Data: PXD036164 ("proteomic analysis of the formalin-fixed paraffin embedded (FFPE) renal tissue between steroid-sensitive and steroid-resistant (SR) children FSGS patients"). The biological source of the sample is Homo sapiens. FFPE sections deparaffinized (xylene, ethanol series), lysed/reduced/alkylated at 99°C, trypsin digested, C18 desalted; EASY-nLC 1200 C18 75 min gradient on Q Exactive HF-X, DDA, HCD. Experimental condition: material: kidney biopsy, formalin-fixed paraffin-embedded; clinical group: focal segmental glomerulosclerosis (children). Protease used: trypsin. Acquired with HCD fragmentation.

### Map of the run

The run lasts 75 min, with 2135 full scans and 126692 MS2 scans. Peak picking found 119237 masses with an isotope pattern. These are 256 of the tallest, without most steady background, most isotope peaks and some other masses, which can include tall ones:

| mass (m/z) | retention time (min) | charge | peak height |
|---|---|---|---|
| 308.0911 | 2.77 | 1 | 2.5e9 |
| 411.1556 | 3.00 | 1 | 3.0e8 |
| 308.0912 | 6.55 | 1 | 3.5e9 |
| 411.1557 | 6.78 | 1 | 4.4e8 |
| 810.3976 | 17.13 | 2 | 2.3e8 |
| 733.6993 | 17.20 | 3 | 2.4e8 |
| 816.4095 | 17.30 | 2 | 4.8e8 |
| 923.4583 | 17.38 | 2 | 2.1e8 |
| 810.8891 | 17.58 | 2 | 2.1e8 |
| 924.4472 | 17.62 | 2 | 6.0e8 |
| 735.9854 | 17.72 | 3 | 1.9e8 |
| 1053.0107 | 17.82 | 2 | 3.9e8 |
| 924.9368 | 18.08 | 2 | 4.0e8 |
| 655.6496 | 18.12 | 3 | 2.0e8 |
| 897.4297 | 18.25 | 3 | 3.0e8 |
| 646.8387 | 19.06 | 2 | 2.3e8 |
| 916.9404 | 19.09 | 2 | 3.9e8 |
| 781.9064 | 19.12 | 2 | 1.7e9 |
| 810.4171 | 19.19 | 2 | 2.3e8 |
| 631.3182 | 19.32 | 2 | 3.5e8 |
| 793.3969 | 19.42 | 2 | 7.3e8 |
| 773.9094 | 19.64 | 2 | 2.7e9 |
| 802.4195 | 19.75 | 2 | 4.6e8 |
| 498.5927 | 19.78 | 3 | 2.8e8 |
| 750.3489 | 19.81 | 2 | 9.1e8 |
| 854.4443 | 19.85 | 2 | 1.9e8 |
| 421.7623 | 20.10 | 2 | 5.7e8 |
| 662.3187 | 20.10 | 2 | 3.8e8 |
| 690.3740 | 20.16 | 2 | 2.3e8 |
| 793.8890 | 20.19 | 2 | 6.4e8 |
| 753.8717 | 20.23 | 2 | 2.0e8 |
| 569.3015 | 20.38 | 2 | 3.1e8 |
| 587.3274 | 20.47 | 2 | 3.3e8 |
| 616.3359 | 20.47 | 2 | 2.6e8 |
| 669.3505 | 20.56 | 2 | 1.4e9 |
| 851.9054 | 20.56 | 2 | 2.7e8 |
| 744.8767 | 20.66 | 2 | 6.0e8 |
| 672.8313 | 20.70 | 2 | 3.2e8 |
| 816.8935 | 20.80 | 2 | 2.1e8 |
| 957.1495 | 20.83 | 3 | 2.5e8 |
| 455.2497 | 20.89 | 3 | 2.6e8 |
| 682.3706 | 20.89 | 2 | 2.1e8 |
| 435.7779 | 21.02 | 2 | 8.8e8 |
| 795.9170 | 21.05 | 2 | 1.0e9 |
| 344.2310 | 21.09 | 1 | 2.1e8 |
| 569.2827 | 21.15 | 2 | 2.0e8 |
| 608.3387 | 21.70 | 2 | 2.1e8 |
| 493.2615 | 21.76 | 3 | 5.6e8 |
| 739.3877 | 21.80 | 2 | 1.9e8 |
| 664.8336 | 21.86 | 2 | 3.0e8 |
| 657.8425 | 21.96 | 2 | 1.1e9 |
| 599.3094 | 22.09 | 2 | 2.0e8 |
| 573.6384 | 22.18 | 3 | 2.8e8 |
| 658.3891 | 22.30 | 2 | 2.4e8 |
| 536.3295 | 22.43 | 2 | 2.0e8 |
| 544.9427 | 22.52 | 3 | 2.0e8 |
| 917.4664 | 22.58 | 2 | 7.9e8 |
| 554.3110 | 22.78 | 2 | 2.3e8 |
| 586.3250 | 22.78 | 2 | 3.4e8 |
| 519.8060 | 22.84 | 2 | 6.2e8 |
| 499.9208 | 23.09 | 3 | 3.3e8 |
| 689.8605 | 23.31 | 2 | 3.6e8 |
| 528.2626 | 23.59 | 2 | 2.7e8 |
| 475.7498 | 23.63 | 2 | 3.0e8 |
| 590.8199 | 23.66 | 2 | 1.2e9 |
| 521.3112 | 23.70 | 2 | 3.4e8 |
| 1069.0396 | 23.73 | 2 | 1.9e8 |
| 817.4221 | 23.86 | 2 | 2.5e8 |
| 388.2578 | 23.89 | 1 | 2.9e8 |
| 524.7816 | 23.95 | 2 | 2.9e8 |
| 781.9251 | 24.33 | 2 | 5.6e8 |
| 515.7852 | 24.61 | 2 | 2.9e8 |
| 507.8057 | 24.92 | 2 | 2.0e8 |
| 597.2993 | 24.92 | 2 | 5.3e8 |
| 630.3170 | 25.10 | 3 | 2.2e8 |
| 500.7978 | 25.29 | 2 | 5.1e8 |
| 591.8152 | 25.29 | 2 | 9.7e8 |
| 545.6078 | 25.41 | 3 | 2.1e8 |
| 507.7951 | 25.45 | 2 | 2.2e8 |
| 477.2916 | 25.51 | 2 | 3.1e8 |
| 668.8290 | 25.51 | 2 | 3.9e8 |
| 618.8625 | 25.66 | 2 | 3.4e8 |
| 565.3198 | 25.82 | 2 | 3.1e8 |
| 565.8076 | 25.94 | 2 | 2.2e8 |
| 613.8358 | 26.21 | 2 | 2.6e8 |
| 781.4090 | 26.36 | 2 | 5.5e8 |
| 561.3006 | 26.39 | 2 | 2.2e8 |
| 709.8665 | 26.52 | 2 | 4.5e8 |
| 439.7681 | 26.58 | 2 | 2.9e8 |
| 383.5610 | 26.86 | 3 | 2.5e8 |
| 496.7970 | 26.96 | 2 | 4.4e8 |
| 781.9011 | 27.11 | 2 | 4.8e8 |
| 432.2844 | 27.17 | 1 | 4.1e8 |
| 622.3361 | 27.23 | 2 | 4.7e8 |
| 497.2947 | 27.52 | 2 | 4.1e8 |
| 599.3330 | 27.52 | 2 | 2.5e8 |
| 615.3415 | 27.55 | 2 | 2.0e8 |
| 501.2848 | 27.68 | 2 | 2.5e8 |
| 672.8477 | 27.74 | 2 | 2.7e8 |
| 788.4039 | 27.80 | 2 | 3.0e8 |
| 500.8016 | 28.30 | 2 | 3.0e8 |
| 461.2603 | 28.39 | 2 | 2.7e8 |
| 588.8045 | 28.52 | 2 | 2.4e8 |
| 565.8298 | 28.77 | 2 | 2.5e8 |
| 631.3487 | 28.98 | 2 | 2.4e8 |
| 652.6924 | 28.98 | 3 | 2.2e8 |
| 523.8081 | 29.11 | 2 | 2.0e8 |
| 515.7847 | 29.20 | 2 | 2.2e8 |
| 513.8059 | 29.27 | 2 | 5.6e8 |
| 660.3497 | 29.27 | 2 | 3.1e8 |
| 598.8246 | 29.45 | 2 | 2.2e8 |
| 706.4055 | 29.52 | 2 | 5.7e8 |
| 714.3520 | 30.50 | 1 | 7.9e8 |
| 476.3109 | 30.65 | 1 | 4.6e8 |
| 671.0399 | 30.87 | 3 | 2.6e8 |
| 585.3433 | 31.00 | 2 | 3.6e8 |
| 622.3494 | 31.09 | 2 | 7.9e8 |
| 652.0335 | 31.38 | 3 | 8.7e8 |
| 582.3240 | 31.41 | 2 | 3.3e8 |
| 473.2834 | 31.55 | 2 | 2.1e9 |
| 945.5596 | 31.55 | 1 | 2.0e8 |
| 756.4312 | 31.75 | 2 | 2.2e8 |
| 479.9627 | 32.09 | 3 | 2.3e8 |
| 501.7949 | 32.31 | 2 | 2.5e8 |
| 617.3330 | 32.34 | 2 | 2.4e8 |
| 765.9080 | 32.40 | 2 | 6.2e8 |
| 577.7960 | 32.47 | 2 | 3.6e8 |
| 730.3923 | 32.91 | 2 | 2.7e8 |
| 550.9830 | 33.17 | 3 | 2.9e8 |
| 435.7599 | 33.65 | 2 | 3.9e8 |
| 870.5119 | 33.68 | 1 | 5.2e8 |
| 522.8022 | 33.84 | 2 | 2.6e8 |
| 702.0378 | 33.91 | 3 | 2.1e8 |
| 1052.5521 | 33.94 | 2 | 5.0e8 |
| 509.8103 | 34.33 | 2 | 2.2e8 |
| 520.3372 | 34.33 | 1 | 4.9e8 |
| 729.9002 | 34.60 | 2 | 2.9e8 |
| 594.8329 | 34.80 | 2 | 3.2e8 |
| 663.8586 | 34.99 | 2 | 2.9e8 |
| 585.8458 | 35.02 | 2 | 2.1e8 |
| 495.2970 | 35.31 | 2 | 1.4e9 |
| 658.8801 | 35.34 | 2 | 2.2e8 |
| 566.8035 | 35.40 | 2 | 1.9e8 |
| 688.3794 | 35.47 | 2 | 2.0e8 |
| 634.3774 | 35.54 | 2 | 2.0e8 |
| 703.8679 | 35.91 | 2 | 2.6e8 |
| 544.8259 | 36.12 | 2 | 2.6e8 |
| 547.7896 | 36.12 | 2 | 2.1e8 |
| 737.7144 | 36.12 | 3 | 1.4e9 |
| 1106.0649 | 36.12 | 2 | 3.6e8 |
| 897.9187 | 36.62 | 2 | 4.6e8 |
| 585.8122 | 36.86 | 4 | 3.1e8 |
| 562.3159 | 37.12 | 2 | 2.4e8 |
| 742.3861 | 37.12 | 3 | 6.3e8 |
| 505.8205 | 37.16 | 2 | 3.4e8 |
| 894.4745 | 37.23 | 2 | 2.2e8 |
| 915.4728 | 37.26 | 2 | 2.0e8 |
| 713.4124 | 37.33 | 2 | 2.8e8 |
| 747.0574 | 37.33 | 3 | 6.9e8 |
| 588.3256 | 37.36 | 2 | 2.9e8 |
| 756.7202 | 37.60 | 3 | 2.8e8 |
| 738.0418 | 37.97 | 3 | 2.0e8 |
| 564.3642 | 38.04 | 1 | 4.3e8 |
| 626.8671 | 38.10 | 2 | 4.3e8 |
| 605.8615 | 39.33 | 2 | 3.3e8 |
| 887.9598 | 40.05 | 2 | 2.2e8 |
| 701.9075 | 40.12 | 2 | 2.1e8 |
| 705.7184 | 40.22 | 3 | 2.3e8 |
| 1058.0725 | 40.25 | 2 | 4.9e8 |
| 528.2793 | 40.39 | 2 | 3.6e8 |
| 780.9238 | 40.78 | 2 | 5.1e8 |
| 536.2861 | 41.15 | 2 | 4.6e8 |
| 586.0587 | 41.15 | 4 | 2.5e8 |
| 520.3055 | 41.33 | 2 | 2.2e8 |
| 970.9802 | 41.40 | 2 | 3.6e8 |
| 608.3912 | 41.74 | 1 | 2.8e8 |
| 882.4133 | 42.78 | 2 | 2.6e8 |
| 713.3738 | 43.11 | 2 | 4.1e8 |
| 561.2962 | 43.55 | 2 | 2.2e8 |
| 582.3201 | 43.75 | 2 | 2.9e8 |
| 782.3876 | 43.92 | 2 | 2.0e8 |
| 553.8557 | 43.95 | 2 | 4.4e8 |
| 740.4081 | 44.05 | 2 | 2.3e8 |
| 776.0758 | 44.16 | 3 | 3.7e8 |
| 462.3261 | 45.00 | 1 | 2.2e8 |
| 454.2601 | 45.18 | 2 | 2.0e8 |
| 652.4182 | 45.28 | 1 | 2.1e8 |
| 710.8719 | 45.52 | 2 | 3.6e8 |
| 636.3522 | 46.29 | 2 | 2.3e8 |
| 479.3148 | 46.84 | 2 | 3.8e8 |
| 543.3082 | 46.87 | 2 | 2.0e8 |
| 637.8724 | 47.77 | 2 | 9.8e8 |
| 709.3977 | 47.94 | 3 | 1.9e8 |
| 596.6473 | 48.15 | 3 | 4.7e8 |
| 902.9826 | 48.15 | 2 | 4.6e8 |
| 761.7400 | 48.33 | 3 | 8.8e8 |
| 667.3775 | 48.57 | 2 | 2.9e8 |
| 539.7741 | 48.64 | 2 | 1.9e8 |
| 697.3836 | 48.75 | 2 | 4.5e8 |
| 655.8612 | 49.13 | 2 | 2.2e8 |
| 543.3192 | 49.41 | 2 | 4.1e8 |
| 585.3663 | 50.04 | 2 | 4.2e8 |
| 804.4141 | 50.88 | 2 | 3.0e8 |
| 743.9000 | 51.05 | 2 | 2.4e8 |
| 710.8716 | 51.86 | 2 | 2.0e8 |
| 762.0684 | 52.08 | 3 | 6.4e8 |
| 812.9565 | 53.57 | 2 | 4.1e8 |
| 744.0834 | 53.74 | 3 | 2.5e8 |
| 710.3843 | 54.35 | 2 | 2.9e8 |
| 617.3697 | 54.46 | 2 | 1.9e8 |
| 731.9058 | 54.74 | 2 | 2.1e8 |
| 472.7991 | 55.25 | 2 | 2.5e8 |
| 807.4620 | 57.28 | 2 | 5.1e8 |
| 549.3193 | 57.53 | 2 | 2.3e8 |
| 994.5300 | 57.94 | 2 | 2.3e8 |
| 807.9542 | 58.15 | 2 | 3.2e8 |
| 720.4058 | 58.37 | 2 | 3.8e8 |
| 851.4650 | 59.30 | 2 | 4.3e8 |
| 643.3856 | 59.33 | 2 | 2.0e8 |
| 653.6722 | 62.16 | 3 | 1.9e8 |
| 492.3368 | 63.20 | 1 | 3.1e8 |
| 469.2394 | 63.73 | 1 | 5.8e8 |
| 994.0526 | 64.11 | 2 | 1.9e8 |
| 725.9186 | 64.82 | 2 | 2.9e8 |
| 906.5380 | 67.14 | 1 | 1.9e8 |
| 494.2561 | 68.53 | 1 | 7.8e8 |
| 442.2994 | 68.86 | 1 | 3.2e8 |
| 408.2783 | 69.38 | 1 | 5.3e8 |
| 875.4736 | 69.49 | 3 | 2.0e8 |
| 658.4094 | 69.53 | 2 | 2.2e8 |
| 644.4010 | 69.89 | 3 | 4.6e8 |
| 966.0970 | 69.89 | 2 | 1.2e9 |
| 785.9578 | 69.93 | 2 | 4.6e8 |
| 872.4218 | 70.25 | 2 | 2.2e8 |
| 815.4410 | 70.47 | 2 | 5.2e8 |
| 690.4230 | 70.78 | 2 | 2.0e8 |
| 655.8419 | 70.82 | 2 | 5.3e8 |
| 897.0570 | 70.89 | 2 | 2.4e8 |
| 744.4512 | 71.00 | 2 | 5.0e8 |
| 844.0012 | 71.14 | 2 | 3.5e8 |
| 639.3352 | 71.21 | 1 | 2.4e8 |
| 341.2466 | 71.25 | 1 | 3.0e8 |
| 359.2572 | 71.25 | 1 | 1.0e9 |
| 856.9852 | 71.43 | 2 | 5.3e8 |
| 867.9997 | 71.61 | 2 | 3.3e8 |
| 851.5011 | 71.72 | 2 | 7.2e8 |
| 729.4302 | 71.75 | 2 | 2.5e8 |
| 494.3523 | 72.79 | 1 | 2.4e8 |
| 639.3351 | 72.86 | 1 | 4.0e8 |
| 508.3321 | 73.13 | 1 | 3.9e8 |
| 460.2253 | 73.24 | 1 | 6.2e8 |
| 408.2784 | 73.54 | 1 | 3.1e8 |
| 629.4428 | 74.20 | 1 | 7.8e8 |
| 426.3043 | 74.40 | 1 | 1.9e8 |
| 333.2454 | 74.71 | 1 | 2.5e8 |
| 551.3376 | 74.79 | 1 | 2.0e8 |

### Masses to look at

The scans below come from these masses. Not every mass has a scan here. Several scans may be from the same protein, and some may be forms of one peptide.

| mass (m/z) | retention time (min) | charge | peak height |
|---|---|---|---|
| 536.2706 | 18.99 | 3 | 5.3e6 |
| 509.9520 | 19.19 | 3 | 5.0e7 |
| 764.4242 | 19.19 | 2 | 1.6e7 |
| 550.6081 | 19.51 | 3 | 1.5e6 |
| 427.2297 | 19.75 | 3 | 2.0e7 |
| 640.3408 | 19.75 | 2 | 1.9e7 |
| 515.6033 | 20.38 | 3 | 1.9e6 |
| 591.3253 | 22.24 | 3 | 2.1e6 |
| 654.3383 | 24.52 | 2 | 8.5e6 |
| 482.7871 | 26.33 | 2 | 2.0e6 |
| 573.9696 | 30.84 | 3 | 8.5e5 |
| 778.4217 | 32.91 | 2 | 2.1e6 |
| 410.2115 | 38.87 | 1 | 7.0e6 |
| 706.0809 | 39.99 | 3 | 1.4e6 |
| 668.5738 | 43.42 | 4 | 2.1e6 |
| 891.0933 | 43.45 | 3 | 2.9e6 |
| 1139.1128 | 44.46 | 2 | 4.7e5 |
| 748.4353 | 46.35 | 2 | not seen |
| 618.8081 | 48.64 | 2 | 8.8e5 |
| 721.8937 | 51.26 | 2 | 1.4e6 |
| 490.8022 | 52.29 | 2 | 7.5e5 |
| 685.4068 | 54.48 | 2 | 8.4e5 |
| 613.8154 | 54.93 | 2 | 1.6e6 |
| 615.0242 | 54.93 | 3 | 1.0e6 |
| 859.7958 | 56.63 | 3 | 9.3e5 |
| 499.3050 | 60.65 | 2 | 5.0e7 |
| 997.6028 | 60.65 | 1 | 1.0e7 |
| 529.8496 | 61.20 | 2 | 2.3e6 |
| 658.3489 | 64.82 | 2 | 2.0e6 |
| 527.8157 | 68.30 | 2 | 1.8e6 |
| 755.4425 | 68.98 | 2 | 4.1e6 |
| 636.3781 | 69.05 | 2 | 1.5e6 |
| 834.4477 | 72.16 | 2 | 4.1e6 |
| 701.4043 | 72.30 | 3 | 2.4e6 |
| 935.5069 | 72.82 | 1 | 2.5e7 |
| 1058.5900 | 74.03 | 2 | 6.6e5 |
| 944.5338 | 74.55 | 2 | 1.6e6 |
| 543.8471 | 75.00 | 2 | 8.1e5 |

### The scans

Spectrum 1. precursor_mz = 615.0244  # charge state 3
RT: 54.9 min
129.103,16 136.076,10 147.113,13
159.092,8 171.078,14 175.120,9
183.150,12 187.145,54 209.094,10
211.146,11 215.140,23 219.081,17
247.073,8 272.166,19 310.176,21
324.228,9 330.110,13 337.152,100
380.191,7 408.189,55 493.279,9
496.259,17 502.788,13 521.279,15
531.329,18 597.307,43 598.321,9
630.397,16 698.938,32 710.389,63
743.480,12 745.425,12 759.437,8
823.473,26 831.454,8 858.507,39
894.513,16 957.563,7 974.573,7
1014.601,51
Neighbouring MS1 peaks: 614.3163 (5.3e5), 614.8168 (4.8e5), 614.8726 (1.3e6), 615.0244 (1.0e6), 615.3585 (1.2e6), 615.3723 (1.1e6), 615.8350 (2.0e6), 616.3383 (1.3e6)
Possible peptides:
1. DMTVPILVSK[Methyl]PPVFTGK (prob. 35%)
Fragment annotation: 129.103 is y1-H2O; 147.113 is y1; 219.081 is a2; 247.073 is b2; 330.110 is b3-H2O; 698.938 is y13²⁺; 745.425 is y7; 974.573 is y9

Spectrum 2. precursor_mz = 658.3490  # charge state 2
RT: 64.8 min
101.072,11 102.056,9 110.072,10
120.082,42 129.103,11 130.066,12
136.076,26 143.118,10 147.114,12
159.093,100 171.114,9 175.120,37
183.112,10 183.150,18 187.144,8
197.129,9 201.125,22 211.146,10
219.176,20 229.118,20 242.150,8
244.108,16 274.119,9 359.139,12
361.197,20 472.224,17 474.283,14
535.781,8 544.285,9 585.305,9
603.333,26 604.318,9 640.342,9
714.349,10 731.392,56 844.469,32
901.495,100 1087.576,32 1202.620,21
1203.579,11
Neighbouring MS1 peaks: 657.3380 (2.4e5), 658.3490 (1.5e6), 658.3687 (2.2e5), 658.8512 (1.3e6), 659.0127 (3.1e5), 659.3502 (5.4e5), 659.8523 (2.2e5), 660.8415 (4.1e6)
Possible peptides:
1. LDWGLQELWR (prob. 99%)
Fragment annotation: 101.072 is imm(Q); 102.056 is imm(E); 143.118 is int. GL-CO; 159.093 is imm(W); 171.114 is int. GL; 175.120 is y1; 201.125 is a2; 229.118 is b2; 242.150 is int. LQ; 244.108 is int. WG; 359.139 is int. DWG; 361.197 is y2; 472.224 is b4; 474.283 is y3; 535.781 is y8-NH3²⁺; 544.285 is y8²⁺; 585.305 is b5; 603.333 is y4; 714.349 is y5-NH3; 731.392 is y5; 844.469 is y6; 901.495 is y7; 1087.576 is y8

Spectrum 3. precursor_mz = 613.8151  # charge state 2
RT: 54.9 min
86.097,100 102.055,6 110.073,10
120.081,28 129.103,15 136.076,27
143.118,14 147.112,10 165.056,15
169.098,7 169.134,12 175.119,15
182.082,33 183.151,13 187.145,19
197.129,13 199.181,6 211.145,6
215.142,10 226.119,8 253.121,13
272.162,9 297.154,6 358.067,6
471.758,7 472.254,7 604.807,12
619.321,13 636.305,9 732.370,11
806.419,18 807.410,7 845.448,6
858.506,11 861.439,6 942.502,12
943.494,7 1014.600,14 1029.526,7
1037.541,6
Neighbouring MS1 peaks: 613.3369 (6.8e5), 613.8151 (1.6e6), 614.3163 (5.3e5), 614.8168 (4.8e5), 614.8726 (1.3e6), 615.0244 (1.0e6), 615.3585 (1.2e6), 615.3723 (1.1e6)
Possible peptides:
1. LFEM[Oxidation]VLGPAAY (prob. 65%)
Fragment annotation: 86.097 is imm(L/I); 102.055 is imm(E); 120.081 is imm(F); 136.076 is imm(Y); 169.098 is int. PA; 182.082 is y1; 226.119 is int. GPA; 253.121 is y2; 297.154 is int. GPAA; 604.807 is precursor-H2O²⁺; 636.305 is b5; 806.419 is b7

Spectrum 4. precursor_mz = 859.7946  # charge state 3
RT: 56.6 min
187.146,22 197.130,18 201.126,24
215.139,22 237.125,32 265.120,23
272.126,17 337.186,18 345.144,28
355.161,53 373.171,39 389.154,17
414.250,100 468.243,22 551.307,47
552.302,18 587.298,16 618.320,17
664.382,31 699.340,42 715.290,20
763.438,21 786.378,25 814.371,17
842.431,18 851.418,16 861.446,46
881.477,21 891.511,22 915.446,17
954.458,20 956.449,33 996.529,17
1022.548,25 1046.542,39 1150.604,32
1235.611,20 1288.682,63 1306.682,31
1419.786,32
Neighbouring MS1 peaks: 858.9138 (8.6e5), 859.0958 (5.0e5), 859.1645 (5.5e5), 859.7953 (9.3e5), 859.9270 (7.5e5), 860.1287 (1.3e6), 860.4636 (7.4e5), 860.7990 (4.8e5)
Possible peptides:
1. GDVTITNDGATILK[Formyl]QMQVLHPAAR (prob. 90%)
Fragment annotation: 215.139 is int. TI; 272.126 is b3; 355.161 is b4-H2O; 373.171 is b4; 414.250 is y4; 468.243 is b5-H2O; 551.307 is y5; 587.298 is b6; 664.382 is y6; 763.438 is y7; 881.477 is y16²⁺; 891.511 is y8; 1022.548 is y9; 1046.542 is y19²⁺; 1150.604 is y10; 1306.682 is y11; 1419.786 is y12

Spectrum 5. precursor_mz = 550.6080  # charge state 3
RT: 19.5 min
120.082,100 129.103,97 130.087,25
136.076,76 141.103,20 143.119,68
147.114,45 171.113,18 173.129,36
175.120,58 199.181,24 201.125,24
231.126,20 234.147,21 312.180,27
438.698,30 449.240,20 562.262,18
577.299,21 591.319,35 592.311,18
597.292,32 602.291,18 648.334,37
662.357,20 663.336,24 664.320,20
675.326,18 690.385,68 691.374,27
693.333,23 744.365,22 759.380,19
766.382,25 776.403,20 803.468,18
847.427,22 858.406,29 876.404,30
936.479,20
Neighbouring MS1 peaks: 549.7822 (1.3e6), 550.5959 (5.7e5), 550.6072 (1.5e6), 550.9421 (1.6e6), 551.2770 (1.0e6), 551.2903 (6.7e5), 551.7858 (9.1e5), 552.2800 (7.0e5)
Possible peptides:
1. KH[Carbamidomethyl]PDASVNFSEFSK (prob. 65%)
2. [Carbamidomethyl]-KHPDASVNFSEFSK (prob. 10%)
Fragment annotation (best match): 120.082 is imm(F); 129.103 is y1-H2O; 130.087 is y1-NH3; 147.114 is y1; 234.147 is y2; 562.262 is b10-NH3²⁺; 597.292 is y5; 664.320 is y12²⁺; 675.326 is b6-H2O; 693.333 is b6; 744.365 is y6; 858.406 is y7

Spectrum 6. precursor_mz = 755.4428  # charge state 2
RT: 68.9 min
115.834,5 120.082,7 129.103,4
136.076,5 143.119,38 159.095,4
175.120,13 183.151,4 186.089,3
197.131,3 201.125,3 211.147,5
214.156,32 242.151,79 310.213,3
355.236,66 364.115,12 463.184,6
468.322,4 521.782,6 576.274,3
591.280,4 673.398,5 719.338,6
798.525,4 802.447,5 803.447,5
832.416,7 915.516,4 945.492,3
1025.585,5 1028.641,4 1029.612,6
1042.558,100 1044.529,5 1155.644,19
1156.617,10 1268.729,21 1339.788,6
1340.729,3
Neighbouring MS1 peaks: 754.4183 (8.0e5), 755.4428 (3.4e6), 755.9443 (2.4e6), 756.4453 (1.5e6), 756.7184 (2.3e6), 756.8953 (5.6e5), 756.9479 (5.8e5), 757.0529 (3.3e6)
Possible peptides:
1. [Carbamidomethyl]-IALLPLLQAETDR (prob. 70%)
Fragment annotation: 143.119 is a1; 175.120 is y1; 183.151 is int. LP-CO; 211.147 is int. LP; 214.156 is a2; 242.151 is b2; 355.236 is b3; 468.322 is b4; 521.782 is y9²⁺; 591.280 is y5; 719.338 is y6; 832.416 is y7; 1042.558 is y9; 1155.644 is y10; 1268.729 is y11

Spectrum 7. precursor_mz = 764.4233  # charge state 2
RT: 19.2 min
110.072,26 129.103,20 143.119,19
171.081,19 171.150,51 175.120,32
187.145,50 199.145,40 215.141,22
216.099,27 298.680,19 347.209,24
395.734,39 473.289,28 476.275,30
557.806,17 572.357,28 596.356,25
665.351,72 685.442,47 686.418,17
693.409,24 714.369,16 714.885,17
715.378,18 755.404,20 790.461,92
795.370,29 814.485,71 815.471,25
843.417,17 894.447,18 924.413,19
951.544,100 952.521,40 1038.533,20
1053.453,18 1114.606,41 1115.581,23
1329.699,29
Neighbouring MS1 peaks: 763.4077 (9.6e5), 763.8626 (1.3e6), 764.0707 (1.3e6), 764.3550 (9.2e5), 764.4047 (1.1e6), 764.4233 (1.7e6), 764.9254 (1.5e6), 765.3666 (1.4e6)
Possible peptides:
1. VVSQYHELVVQAR (prob. 99%)
Fragment annotation: 110.072 is imm(H); 171.150 is a2; 175.120 is y1; 199.145 is b2; 216.099 is int. SQ; 473.289 is y4; 476.275 is y8²⁺; 557.806 is y9²⁺; 572.357 is y5; 665.351 is y11²⁺; 685.442 is y6; 714.369 is b6; 714.885 is y12²⁺; 755.404 is precursor-H2O²⁺; 814.485 is y7; 843.417 is b7; 951.544 is y8; 1038.533 is b9-NH3; 1114.606 is y9; 1329.699 is y11

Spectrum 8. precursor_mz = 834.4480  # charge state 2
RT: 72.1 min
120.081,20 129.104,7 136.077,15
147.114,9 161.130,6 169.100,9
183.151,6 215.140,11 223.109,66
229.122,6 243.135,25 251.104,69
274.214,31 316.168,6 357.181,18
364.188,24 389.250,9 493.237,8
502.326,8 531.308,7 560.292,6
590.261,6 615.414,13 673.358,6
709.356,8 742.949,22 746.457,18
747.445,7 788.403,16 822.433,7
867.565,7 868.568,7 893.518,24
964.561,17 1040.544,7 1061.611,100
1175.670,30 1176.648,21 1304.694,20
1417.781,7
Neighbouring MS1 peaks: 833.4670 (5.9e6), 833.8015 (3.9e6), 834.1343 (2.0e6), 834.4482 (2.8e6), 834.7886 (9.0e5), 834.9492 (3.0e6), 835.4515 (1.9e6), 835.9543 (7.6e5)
Possible peptides: no peptide assigned

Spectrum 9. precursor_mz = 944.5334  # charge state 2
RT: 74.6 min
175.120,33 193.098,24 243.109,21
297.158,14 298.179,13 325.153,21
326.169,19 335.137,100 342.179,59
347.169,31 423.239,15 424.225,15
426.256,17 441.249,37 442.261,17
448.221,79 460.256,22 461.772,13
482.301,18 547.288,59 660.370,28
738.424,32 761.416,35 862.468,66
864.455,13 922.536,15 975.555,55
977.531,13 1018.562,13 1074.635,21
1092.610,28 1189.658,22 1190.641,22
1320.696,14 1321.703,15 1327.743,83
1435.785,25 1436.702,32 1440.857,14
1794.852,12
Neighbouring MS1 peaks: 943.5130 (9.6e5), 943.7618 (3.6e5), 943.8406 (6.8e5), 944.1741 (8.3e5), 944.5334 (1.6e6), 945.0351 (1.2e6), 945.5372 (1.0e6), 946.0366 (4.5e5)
Possible peptides:
1. [Carbamidomethyl]-YNIIPVLSDILQESVK (prob. 40%)
Fragment annotation: 193.098 is a1; 335.137 is b2; 448.221 is b3; 1018.562 is y9; 1327.743 is y12; 1440.857 is y13

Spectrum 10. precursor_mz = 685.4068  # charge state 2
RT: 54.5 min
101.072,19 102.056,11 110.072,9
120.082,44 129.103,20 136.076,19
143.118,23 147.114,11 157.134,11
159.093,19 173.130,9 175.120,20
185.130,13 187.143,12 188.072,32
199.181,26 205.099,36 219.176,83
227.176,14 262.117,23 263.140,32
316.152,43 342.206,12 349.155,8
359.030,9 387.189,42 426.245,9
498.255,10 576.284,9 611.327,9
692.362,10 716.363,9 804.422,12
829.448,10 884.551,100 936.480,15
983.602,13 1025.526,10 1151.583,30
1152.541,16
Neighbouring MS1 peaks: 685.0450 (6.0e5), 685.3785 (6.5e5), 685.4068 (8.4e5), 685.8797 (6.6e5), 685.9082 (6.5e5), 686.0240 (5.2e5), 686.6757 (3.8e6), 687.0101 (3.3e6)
Possible peptides:
1. SDLAVPSE[Methyl]LALLK (prob. 35%)
Fragment annotation: 129.103 is y1-H2O; 147.114 is y1; 316.152 is b3; 387.189 is b4; 884.551 is y8

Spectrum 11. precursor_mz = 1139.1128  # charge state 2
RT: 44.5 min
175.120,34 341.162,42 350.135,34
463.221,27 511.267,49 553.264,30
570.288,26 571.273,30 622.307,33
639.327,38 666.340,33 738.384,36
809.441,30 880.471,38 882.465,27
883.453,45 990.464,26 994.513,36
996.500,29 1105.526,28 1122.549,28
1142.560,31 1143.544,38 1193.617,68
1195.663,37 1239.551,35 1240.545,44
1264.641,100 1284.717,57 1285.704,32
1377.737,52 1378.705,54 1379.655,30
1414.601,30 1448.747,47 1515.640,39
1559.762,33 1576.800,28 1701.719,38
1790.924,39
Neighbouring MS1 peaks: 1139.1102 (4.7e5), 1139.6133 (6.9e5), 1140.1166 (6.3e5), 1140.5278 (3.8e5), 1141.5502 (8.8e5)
Possible peptides:
1. QTASVTLQAIAAQNAAVQAVNAH (prob. 99%)
Fragment annotation: 341.162 is y3; 511.267 is y5; 553.264 is y11-NH3²⁺; 570.288 is b6-H2O; 571.273 is b6-NH3; 622.307 is y6-NH3; 639.327 is y6; 738.384 is y7; 809.441 is y8; 880.471 is y9; 882.465 is b9-H2O; 883.453 is b9-NH3; 994.513 is y10; 1105.526 is y11-NH3; 1122.549 is y11; 1193.617 is y12; 1264.641 is y13; 1377.737 is y14; 1448.747 is y15; 1559.762 is y16-NH3; 1576.800 is y16; 1790.924 is y18

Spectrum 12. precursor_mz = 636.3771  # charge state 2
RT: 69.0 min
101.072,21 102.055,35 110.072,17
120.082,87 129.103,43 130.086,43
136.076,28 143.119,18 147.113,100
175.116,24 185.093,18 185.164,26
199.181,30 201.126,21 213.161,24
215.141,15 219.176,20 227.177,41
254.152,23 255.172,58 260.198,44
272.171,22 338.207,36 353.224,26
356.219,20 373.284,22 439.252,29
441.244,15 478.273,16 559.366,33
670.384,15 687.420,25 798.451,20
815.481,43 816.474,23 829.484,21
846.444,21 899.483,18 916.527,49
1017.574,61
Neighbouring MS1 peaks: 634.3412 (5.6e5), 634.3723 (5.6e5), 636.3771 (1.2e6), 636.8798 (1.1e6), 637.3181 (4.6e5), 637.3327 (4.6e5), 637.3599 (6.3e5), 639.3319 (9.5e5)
Possible peptides:
1. [Formyl]-LITTQQWLIK (prob. 90%)
Fragment annotation: 101.072 is imm(Q); 129.103 is y1-H2O; 130.086 is y1-NH3; 147.113 is y1; 215.141 is int. IT; 227.177 is a2; 255.172 is b2; 260.198 is y2; 338.207 is b3-H2O; 356.219 is b3; 373.284 is y3; 439.252 is b4-H2O; 559.366 is y4; 670.384 is y5-NH3; 687.420 is y5; 798.451 is y6-NH3; 815.481 is y6; 916.527 is y7; 1017.574 is y8

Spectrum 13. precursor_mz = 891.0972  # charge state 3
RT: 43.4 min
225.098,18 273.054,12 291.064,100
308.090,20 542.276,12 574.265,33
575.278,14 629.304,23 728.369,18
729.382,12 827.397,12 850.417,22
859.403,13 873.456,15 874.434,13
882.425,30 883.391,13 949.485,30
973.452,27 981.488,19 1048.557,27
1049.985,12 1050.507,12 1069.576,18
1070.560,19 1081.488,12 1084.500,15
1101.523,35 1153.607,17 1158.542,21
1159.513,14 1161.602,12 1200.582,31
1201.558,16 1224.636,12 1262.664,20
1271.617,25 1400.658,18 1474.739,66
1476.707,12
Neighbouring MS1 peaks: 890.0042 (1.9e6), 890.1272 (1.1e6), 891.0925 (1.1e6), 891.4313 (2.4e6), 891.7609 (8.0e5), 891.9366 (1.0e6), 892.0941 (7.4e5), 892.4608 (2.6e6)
Possible peptides:
1. HSSVYPTQEELEAVQNMVSHTER (prob. 90%)
Fragment annotation: 225.098 is b2; 542.276 is y4; 574.265 is b5; 629.304 is y5; 728.369 is y6; 859.403 is y7; 882.425 is b8-H2O; 883.391 is b8-NH3; 973.452 is y8; 1084.500 is y9-NH3; 1101.523 is y9; 1200.582 is y10; 1271.617 is y11; 1400.658 is b12

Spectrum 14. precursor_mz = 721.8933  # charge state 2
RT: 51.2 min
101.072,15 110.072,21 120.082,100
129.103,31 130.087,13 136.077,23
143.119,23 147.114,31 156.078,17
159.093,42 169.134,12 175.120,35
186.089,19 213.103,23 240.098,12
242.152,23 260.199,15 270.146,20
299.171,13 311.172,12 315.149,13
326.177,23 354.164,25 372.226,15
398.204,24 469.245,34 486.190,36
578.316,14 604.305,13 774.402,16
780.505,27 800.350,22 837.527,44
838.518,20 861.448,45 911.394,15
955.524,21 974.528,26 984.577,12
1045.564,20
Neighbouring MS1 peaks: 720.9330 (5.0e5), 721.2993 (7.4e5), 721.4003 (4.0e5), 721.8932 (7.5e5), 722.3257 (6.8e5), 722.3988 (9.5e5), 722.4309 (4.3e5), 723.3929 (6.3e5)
Possible peptides:
1. [Formyl]-QLQALSSELAQAR (prob. 90%)
Fragment annotation: 101.072 is imm(Q); 175.120 is y1; 242.152 is a2; 270.146 is b2; 398.204 is b3; 469.245 is b4; 578.316 is y11-H2O²⁺; 774.402 is y7; 861.448 is y8; 974.528 is y9; 1045.564 is y10

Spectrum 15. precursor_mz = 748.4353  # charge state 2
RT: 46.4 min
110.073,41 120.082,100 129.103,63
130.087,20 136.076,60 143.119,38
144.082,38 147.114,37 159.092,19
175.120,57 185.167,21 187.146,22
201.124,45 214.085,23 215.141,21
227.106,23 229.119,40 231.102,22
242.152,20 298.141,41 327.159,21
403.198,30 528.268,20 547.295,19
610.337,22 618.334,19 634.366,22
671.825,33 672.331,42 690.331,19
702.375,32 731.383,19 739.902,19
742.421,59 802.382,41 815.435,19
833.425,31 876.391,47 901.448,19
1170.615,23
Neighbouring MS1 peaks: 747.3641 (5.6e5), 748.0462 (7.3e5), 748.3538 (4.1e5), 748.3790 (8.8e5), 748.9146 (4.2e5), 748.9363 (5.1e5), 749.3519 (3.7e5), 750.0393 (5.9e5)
Possible peptides:
1. DILADLIPK[Methyl]EQAR (prob. 25%)
2. DILADLIPKE[Methyl]QAR (prob. 10%)
Fragment annotation (best match): 175.120 is y1; 201.124 is a2; 229.119 is b2; 528.268 is b5; 634.366 is y11²⁺; 742.421 is y6

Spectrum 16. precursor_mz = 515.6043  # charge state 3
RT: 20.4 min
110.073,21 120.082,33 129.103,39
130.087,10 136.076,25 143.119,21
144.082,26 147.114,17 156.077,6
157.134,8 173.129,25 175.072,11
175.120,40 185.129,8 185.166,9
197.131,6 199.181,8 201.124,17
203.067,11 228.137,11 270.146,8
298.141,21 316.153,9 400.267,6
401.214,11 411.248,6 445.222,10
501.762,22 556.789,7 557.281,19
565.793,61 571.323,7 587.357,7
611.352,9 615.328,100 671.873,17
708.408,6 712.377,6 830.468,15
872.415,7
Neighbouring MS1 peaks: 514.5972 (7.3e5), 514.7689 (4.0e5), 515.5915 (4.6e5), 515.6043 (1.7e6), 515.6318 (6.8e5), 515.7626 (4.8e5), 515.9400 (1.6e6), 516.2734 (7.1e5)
Possible peptides:
1. DSIVQLC[Carbamidomethyl]TARPER (prob. 99%)
Fragment annotation: 173.129 is int. SI-CO; 175.072 is a2; 175.120 is y1; 201.124 is int. SI; 203.067 is b2; 228.137 is int. VQ; 298.141 is b3-H2O; 316.153 is b3; 401.214 is y3; 445.222 is y7²⁺; 501.762 is y8²⁺; 556.789 is y9-H2O²⁺; 557.281 is y9-NH3²⁺; 565.793 is y9²⁺; 615.328 is y10²⁺; 671.873 is y11²⁺; 712.377 is y6-NH3; 872.415 is y7-NH3

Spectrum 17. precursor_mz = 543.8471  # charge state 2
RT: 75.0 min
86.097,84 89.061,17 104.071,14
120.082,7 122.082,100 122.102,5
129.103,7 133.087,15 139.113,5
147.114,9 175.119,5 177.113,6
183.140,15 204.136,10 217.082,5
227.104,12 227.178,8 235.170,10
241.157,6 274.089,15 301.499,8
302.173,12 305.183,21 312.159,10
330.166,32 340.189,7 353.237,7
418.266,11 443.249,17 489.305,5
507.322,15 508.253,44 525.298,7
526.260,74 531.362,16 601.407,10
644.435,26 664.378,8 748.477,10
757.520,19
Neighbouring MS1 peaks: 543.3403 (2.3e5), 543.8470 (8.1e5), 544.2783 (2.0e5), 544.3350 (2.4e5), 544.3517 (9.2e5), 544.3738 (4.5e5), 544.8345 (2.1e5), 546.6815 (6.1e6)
Possible peptides:
1. [Formyl]-STLLLLLTGK (prob. 85%)
Fragment annotation: 86.097 is imm(L/I); 129.103 is y1-H2O; 147.114 is y1; 204.136 is y2; 217.082 is b2; 302.173 is a3; 305.183 is y3; 312.159 is b3-H2O; 330.166 is b3; 418.266 is y4; 443.249 is b4; 644.435 is y6; 757.520 is y7

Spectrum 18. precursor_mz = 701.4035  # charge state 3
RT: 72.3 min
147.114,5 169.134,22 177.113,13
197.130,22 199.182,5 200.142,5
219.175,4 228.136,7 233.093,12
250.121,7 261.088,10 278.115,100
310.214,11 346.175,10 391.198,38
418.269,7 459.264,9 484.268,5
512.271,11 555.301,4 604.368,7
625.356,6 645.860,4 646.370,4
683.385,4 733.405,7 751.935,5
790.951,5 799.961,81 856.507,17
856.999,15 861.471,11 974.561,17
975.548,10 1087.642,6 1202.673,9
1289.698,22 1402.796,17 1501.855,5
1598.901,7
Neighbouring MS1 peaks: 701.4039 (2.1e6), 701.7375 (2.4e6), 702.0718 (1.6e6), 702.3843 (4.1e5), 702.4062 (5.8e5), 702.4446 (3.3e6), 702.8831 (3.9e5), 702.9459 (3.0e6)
Possible peptides:
1. YNIIPVLSDILQESVK[Methyl]EK (prob. 65%)
2. YNIIPVLSDILQESVKE[Methyl]K (prob. 25%)
Fragment annotation (best match): 147.114 is y1; 169.134 is int. PV-CO; 197.130 is int. PV; 200.142 is int. NI-CO; 228.136 is int. NI; 250.121 is a2; 261.088 is b2-NH3; 278.115 is b2; 310.214 is int. IPV; 391.198 is b3; 418.269 is y3; 512.271 is int. PVLSD; 604.368 is y5; 625.356 is int. PVLSDI; 683.385 is b6-NH3; 733.405 is y6; 790.951 is y14-H2O²⁺; 799.961 is y14²⁺; 856.507 is y15²⁺; 861.471 is y7; 974.561 is y8; 1087.642 is y9; 1202.673 is y10; 1289.698 is y11; 1402.796 is y12; 1501.855 is y13; 1598.901 is y14

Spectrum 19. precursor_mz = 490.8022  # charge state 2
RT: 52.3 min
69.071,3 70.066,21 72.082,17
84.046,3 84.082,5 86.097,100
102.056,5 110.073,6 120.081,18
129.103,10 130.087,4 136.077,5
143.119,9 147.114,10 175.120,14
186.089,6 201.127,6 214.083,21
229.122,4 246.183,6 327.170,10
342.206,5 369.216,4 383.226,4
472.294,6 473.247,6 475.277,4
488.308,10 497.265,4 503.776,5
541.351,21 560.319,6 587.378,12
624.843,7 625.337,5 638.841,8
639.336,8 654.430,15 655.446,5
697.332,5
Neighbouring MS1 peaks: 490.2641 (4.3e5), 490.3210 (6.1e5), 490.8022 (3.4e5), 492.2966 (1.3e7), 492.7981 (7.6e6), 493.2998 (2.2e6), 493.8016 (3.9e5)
Possible peptides:
1. [Formyl]-GGAILGPLVR (prob. 85%)
Fragment annotation: 70.066 is imm(P); 72.082 is imm(V); 86.097 is imm(L/I); 175.120 is y1; 186.089 is a3; 214.083 is b3; 327.170 is b4; 497.265 is b6; 541.351 is y5; 654.430 is y6

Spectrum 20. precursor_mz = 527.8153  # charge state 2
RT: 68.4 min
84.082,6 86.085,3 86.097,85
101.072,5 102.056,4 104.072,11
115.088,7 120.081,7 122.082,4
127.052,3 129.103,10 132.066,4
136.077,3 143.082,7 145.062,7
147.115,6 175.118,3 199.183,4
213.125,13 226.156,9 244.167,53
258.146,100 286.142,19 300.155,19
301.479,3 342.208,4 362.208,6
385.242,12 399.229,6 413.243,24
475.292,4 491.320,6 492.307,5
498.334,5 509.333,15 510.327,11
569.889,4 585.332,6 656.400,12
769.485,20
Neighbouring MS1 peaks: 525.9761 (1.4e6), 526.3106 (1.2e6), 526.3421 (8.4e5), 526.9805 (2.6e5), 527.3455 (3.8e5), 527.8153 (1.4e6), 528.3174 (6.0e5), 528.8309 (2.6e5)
Possible peptides:
1. [Carbamidomethyl]-DILADLIPK (prob. 40%)
Fragment annotation: 84.082 is imm(K-NH3); 86.097 is imm(L/I); 129.103 is y1-H2O; 145.062 is a1; 147.115 is y1; 226.156 is y2-H2O; 244.167 is y2; 258.146 is a2; 286.142 is b2; 300.155 is int. LAD; 385.242 is y7²⁺; 399.229 is b3; 413.243 is int. ILAD; 656.400 is y6; 769.485 is y7

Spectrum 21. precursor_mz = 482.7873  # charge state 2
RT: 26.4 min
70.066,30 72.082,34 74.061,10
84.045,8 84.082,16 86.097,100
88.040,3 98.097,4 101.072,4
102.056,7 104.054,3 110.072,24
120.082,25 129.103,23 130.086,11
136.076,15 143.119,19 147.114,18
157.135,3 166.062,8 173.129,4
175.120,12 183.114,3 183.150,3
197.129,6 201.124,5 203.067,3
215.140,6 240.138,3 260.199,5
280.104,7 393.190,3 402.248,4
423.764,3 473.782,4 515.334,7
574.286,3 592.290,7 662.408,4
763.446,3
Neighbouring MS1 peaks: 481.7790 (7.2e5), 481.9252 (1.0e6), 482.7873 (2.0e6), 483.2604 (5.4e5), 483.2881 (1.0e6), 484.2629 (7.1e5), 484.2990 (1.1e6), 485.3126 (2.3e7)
Possible peptides:
1. [Formyl]-HNIQALLK (prob. 90%)
Fragment annotation: 84.045 is imm(Q-NH3); 84.082 is imm(K-NH3); 86.097 is imm(L/I); 101.072 is imm(Q); 110.072 is imm(H); 129.103 is y1-H2O; 130.086 is y1-NH3; 147.114 is y1; 166.062 is b1; 260.199 is y2; 280.104 is b2; 393.190 is b3; 473.782 is precursor-H2O²⁺; 592.290 is b5

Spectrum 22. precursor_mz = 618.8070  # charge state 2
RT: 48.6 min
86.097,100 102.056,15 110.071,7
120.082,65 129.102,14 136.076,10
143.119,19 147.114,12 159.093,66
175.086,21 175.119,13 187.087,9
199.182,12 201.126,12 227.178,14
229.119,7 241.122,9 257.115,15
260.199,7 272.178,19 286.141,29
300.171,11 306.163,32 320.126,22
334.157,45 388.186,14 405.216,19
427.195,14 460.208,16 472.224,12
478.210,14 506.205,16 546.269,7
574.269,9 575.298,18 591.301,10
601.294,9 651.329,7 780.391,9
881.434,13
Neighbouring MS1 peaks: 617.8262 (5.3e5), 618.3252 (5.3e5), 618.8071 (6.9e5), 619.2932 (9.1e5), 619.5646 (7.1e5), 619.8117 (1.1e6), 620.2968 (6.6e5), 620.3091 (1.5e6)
Possible peptides:
1. [Formyl]-VEVTEFEDIK (prob. 70%)
Fragment annotation: 86.097 is imm(L/I); 102.056 is imm(E); 120.082 is imm(F); 129.102 is y1-H2O; 147.114 is y1; 229.119 is a2; 257.115 is b2; 260.199 is y2; 546.269 is y9-H2O²⁺; 651.329 is y5; 780.391 is y6; 881.434 is y7

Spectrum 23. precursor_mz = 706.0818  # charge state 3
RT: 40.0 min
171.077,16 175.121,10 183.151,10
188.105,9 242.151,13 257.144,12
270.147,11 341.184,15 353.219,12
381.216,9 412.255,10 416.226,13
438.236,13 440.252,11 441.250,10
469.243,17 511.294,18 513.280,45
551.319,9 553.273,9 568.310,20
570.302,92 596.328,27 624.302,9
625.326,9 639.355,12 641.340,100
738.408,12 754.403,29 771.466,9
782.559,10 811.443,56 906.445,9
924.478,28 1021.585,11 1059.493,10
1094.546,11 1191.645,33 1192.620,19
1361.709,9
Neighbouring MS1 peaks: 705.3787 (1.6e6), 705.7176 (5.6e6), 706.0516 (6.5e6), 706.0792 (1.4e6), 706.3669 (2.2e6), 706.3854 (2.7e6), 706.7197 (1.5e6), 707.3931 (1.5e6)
Possible peptides: none found

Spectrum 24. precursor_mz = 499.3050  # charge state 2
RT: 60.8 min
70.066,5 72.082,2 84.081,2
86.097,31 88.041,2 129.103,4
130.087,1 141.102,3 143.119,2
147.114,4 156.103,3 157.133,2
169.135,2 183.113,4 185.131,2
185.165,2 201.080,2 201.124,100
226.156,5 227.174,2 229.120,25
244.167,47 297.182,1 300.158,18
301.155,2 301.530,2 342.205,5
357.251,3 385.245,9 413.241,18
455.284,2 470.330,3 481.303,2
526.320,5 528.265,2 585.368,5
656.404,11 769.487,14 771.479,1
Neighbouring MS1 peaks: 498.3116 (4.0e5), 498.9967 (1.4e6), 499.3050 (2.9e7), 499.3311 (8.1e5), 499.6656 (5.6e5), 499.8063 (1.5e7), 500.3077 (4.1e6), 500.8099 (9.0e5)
Possible peptides:
1. DILADLIPK (prob. 99%)
Fragment annotation: 70.066 is imm(P); 84.081 is imm(K-NH3); 86.097 is imm(L/I); 88.041 is a1; 129.103 is y1-H2O; 130.087 is y1-NH3; 147.114 is y1; 157.133 is int. LA-CO; 185.131 is int. LA; 201.124 is a2; 226.156 is y2-H2O; 229.120 is b2; 244.167 is y2; 300.158 is int. LAD; 342.205 is b3; 357.251 is y3; 385.245 is y7²⁺; 413.241 is b4; 470.330 is y4; 528.265 is b5; 585.368 is y5; 656.404 is y6; 769.487 is y7

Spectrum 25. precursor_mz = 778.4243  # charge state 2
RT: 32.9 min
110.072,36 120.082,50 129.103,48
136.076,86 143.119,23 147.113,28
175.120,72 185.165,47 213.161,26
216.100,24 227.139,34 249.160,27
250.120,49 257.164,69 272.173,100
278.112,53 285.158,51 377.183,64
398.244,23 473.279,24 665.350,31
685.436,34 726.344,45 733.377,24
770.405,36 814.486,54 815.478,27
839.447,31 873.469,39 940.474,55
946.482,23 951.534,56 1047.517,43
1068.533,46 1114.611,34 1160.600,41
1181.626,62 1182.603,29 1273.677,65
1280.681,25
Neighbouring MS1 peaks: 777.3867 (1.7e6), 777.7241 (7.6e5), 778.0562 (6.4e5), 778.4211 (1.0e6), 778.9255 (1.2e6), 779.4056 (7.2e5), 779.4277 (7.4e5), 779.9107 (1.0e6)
Against scan 7, this peptide measures about 28.00 Da heavier. Shared peaks include that scan's y1, y4, y6, y7, y8, y9 and y11²⁺.
Possible peptides:
1. [Formyl]-VVSQYHELVVQAR (prob. 65%)
Fragment annotation: 110.072 is imm(H); 136.076 is imm(Y); 175.120 is y1; 227.139 is b2; 473.279 is y4; 665.350 is y11²⁺; 685.436 is y6; 814.486 is y7; 951.534 is y8; 1114.611 is y9; 1182.603 is b10

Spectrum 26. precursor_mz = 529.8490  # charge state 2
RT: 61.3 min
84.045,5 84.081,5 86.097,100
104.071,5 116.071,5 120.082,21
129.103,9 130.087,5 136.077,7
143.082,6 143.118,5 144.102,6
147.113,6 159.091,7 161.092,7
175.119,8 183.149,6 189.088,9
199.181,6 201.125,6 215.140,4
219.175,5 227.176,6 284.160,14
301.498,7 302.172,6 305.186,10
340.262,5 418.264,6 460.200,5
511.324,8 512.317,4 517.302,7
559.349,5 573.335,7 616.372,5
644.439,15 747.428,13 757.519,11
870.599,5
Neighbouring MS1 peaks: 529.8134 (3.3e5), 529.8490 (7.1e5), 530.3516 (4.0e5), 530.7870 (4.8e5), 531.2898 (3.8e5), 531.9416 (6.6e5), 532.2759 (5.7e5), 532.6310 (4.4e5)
Against scan 17, the neutral mass is about 28.00 Da lighter. The peaks in common include that scan's y1, y3, y4, y6 and y7. Moved by the same mass: scan 17's b2 to 189.088, b3 to 302.172.
Possible peptides:
1. STLLLLLTGK (prob. 99%)
Fragment annotation: 84.081 is imm(K-NH3); 86.097 is imm(L/I); 129.103 is y1-H2O; 130.087 is y1-NH3; 147.113 is y1; 161.092 is a2; 189.088 is b2; 199.181 is int. LL-CO; 215.140 is int. TL; 227.176 is int. LL; 284.160 is b3-H2O; 302.172 is b3; 305.186 is y3; 340.262 is int. LLL; 418.264 is y4; 644.439 is y6; 757.519 is y7; 870.599 is y8

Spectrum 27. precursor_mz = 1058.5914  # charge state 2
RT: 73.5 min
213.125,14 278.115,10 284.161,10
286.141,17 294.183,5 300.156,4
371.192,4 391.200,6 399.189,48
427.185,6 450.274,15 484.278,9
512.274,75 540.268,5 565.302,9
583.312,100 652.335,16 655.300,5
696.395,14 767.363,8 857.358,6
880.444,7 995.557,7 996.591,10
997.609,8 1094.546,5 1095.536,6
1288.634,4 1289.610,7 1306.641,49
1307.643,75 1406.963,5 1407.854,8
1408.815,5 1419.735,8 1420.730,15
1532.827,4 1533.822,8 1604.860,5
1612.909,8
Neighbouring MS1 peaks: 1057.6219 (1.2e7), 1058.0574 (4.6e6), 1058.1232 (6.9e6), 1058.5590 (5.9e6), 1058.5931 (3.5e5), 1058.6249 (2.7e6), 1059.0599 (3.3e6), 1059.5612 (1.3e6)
Possible peptides: no confident match

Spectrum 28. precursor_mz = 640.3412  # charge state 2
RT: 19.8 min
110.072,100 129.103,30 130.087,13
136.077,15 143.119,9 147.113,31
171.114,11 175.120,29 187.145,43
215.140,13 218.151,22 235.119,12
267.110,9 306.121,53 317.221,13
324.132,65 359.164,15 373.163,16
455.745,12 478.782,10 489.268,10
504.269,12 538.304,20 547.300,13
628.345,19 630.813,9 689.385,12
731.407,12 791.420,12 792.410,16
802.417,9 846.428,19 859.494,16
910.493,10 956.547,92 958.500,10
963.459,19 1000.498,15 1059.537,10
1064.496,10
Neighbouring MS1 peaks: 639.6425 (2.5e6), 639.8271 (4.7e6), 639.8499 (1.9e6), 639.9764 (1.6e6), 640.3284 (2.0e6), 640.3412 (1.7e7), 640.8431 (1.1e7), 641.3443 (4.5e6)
Possible peptides:
1. GEHPGLSIGDVAK (prob. 99%)
Fragment annotation: 110.072 is imm(H); 129.103 is y1-H2O; 130.087 is y1-NH3; 143.119 is int. GL-CO; 147.113 is y1; 171.114 is int. GL; 218.151 is y2; 235.119 is int. HP; 267.110 is int. EH; 306.121 is b3-H2O; 317.221 is y3; 324.132 is b3; 478.782 is y10²⁺; 489.268 is y5; 538.304 is y11-H2O²⁺; 547.300 is y11²⁺; 689.385 is y7; 859.494 is y9; 956.547 is y10; 963.459 is b10

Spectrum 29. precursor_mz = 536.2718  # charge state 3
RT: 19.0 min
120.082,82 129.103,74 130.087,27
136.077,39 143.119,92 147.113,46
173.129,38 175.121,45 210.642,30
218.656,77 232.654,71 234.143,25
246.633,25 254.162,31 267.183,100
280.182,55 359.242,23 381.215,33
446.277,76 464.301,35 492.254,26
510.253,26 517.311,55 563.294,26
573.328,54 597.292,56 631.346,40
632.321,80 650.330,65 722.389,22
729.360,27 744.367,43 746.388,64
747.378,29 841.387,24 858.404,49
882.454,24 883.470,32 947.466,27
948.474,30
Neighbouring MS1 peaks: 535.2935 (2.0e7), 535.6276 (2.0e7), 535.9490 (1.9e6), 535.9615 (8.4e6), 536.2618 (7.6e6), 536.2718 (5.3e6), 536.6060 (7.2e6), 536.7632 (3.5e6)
Possible peptides:
1. K[Methyl]HPDASVNFSEFSK (prob. 90%)
Fragment annotation: 120.082 is imm(F); 129.103 is y1-H2O; 130.087 is y1-NH3; 147.113 is y1; 234.143 is y2; 246.633 is b4²⁺; 280.182 is b2; 381.215 is y3; 492.254 is b4; 510.253 is y4; 563.294 is b5; 597.292 is y5; 632.321 is b6-H2O; 650.330 is b6; 744.367 is y6; 841.387 is y7-NH3; 858.404 is y7

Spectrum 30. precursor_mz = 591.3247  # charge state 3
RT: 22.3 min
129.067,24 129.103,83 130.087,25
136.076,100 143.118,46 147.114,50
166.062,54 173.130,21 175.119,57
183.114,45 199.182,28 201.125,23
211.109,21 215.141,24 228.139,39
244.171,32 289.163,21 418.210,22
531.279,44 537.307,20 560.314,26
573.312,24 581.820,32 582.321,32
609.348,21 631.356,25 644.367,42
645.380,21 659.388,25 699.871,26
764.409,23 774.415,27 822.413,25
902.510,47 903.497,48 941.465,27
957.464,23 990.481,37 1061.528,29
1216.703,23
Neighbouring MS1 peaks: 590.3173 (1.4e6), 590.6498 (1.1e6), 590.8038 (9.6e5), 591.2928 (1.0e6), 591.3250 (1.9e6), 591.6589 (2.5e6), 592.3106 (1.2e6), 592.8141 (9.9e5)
Possible peptides:
1. LNEQASEEILK[Methyl]VEQK (prob. 15%)
2. LNEQASE[Methyl]EILKVEQK (prob. 5%)
3. LNEQASEE[Methyl]ILKVEQK (prob. 5%)
4. LNEQASEEILKVE[Methyl]QK (prob. 5%)
Fragment annotation (best match): 129.103 is y1-H2O; 130.087 is y1-NH3; 147.114 is y1; 211.109 is b2-NH3; 644.367 is y11²⁺; 699.871 is y12-NH3²⁺; 764.409 is y13-NH3²⁺

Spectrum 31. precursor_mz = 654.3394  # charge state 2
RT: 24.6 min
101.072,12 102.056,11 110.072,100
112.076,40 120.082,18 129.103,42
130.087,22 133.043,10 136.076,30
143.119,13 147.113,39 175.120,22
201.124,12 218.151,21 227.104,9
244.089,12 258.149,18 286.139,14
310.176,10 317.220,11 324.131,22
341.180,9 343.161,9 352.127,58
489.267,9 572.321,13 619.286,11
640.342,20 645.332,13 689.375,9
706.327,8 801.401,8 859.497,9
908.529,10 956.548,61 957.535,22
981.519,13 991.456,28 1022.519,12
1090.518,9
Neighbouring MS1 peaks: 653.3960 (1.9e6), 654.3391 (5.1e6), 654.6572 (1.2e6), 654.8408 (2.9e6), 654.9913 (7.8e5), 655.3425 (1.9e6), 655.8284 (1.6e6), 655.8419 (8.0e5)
Compared with scan 28, this peptide measures about 28.00 Da heavier. Recurring here: that scan's y1, y2, y3, y5, y7, y9 and y10. Moved by the same mass: that scan's b3 to 352.127, b10 to 991.456.
Possible peptides:
1. [Formyl]-GEHPGLSIGDVAK (prob. 85%)
Fragment annotation: 102.056 is imm(E); 110.072 is imm(H); 129.103 is y1-H2O; 130.087 is y1-NH3; 147.113 is y1; 201.124 is y2-NH3; 218.151 is y2; 286.139 is int. IGD; 317.220 is y3; 324.131 is a3; 343.161 is int. GDVA; 352.127 is b3; 489.267 is y5; 619.286 is b6; 645.332 is precursor-H2O²⁺; 689.375 is y7; 706.327 is b7; 801.401 is b8-H2O; 859.497 is y9; 956.548 is y10; 991.456 is b10; 1090.518 is b11

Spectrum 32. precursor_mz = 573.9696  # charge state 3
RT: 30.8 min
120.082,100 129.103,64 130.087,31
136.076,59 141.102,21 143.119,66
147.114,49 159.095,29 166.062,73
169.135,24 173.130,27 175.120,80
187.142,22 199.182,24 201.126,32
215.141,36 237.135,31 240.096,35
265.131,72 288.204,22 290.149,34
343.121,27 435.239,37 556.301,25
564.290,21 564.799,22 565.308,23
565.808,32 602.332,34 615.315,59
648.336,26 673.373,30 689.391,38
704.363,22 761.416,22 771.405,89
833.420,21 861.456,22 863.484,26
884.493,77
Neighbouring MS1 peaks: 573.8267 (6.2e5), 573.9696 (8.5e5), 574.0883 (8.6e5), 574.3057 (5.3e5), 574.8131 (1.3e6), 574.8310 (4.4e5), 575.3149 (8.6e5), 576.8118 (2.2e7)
Possible peptides:
1. LSTDDLNSLIAH[Carbamidomethyl]AHR (prob. 20%)
2. LSTDDLNSLIAHAH[Carbamidomethyl]R (prob. 20%)
Fragment annotation (best match): 173.130 is a2; 175.120 is y1; 201.126 is b2; 648.336 is y5; 761.416 is y6

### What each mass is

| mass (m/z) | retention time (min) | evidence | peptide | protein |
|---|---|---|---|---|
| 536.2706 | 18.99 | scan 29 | K[Methyl]HPDASVNFSEFSK | HMGB1 |
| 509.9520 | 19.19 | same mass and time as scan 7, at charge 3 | VVSQYHELVVQAR | IMMT |
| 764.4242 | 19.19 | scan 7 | VVSQYHELVVQAR | IMMT |
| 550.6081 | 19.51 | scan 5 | KH[Carbamidomethyl]PDASVNFSEFSK (uncertain) | HMGB1, if the peptide is right |
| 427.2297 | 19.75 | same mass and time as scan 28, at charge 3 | GEHPGLSIGDVAK | HMGB1 (or a close relative) |
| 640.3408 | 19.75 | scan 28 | GEHPGLSIGDVAK | HMGB1 (or a close relative) |
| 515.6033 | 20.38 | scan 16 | DSIVQLC[Carbamidomethyl]TARPER | PRKAR1A |
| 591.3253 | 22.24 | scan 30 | LNEQASEEILK[Methyl]VEQK (only a guess) | SET, if the peptide is right |
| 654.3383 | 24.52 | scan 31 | [Formyl]-GEHPGLSIGDVAK | HMGB1 (or a close relative) |
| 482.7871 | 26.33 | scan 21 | [Formyl]-HNIQALLK | PRKAR1A |
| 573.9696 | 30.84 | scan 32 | LSTDDLNSLIAH[Carbamidomethyl]AHR (only a guess) | IMMT, if the peptide is right |
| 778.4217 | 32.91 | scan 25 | [Formyl]-VVSQYHELVVQAR (uncertain) | IMMT, if the peptide is right |
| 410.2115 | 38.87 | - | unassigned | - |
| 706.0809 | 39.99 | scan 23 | unassigned | - |
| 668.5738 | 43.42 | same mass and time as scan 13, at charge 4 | HSSVYPTQEELEAVQNMVSHTER | ILF3 |
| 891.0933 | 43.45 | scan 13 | HSSVYPTQEELEAVQNMVSHTER | ILF3 |
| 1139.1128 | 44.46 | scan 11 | QTASVTLQAIAAQNAAVQAVNAH | IMMT |
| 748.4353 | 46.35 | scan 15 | DILADLIPK[Methyl]EQAR (only a guess) | CS, if the peptide is right |
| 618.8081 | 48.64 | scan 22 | [Formyl]-VEVTEFEDIK (uncertain) | SET (or a close relative), if the peptide is right |
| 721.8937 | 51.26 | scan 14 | [Formyl]-QLQALSSELAQAR | RDX |
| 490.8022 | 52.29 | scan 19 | [Formyl]-GGAILGPLVR | SLC22A12 |
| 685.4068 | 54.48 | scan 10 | SDLAVPSE[Methyl]LALLK (only a guess) | LGALS3BP, if the peptide is right |
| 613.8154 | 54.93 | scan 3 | LFEM[Oxidation]VLGPAAY (uncertain) | IMMT, if the peptide is right |
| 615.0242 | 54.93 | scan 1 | DMTVPILVSK[Methyl]PPVFTGK (only a guess) | DBT, if the peptide is right |
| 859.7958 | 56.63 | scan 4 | GDVTITNDGATILK[Formyl]QMQVLHPAAR | CCT4 |
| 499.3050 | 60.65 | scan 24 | DILADLIPK | CS |
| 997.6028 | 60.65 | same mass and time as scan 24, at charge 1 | DILADLIPK | CS |
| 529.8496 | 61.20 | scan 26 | STLLLLLTGK | ABCF1 |
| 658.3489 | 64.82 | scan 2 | LDWGLQELWR | SLC22A12 |
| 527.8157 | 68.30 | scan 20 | [Carbamidomethyl]-DILADLIPK (only a guess) | CS, if the peptide is right |
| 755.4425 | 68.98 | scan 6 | [Carbamidomethyl]-IALLPLLQAETDR (uncertain) | NDUFA13, if the peptide is right |
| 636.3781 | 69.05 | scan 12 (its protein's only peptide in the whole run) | [Formyl]-LITTQQWLIK | MT-ATP6 (rests on one peptide) |
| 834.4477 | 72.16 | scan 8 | unassigned | - |
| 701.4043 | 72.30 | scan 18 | YNIIPVLSDILQESVK[Methyl]EK (site uncertain) | ATP6V1H |
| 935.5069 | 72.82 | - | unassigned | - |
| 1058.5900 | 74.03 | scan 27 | unassigned | - |
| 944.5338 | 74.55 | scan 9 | [Carbamidomethyl]-YNIIPVLSDILQESVK (only a guess) | ATP6V1H, if the peptide is right |
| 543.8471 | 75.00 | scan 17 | [Formyl]-STLLLLLTGK | ABCF1 |

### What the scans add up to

- Scans 2 and 19: 2 peptides of Solute carrier family 22 member 12 (SLC22A12, Q96S37). These scans cover residues 292-301 and 478-487 of its 553 residues.
- Scans 7 and 11: 2 peptides of MICOS complex subunit MIC60 (IMMT, Q16891). These scans cover residues 230-252 and 354-366 of its 758 residues. Scans 3, 25 and 32 may belong here too.
- Scans 16 and 21: 2 peptides of cAMP-dependent protein kinase type I-alpha regulatory subunit (PRKAR1A, P10644). These scans cover residues 25-45 of its 381 residues.
- Scans 28, 29 and 31: 2 peptides of High mobility group protein B1 (HMGB1, P09429). These scans cover residues 30-43 and 115-127 of its 215 residues. 1 of the peptides could also come from a close relative. Scan 5 may belong here too.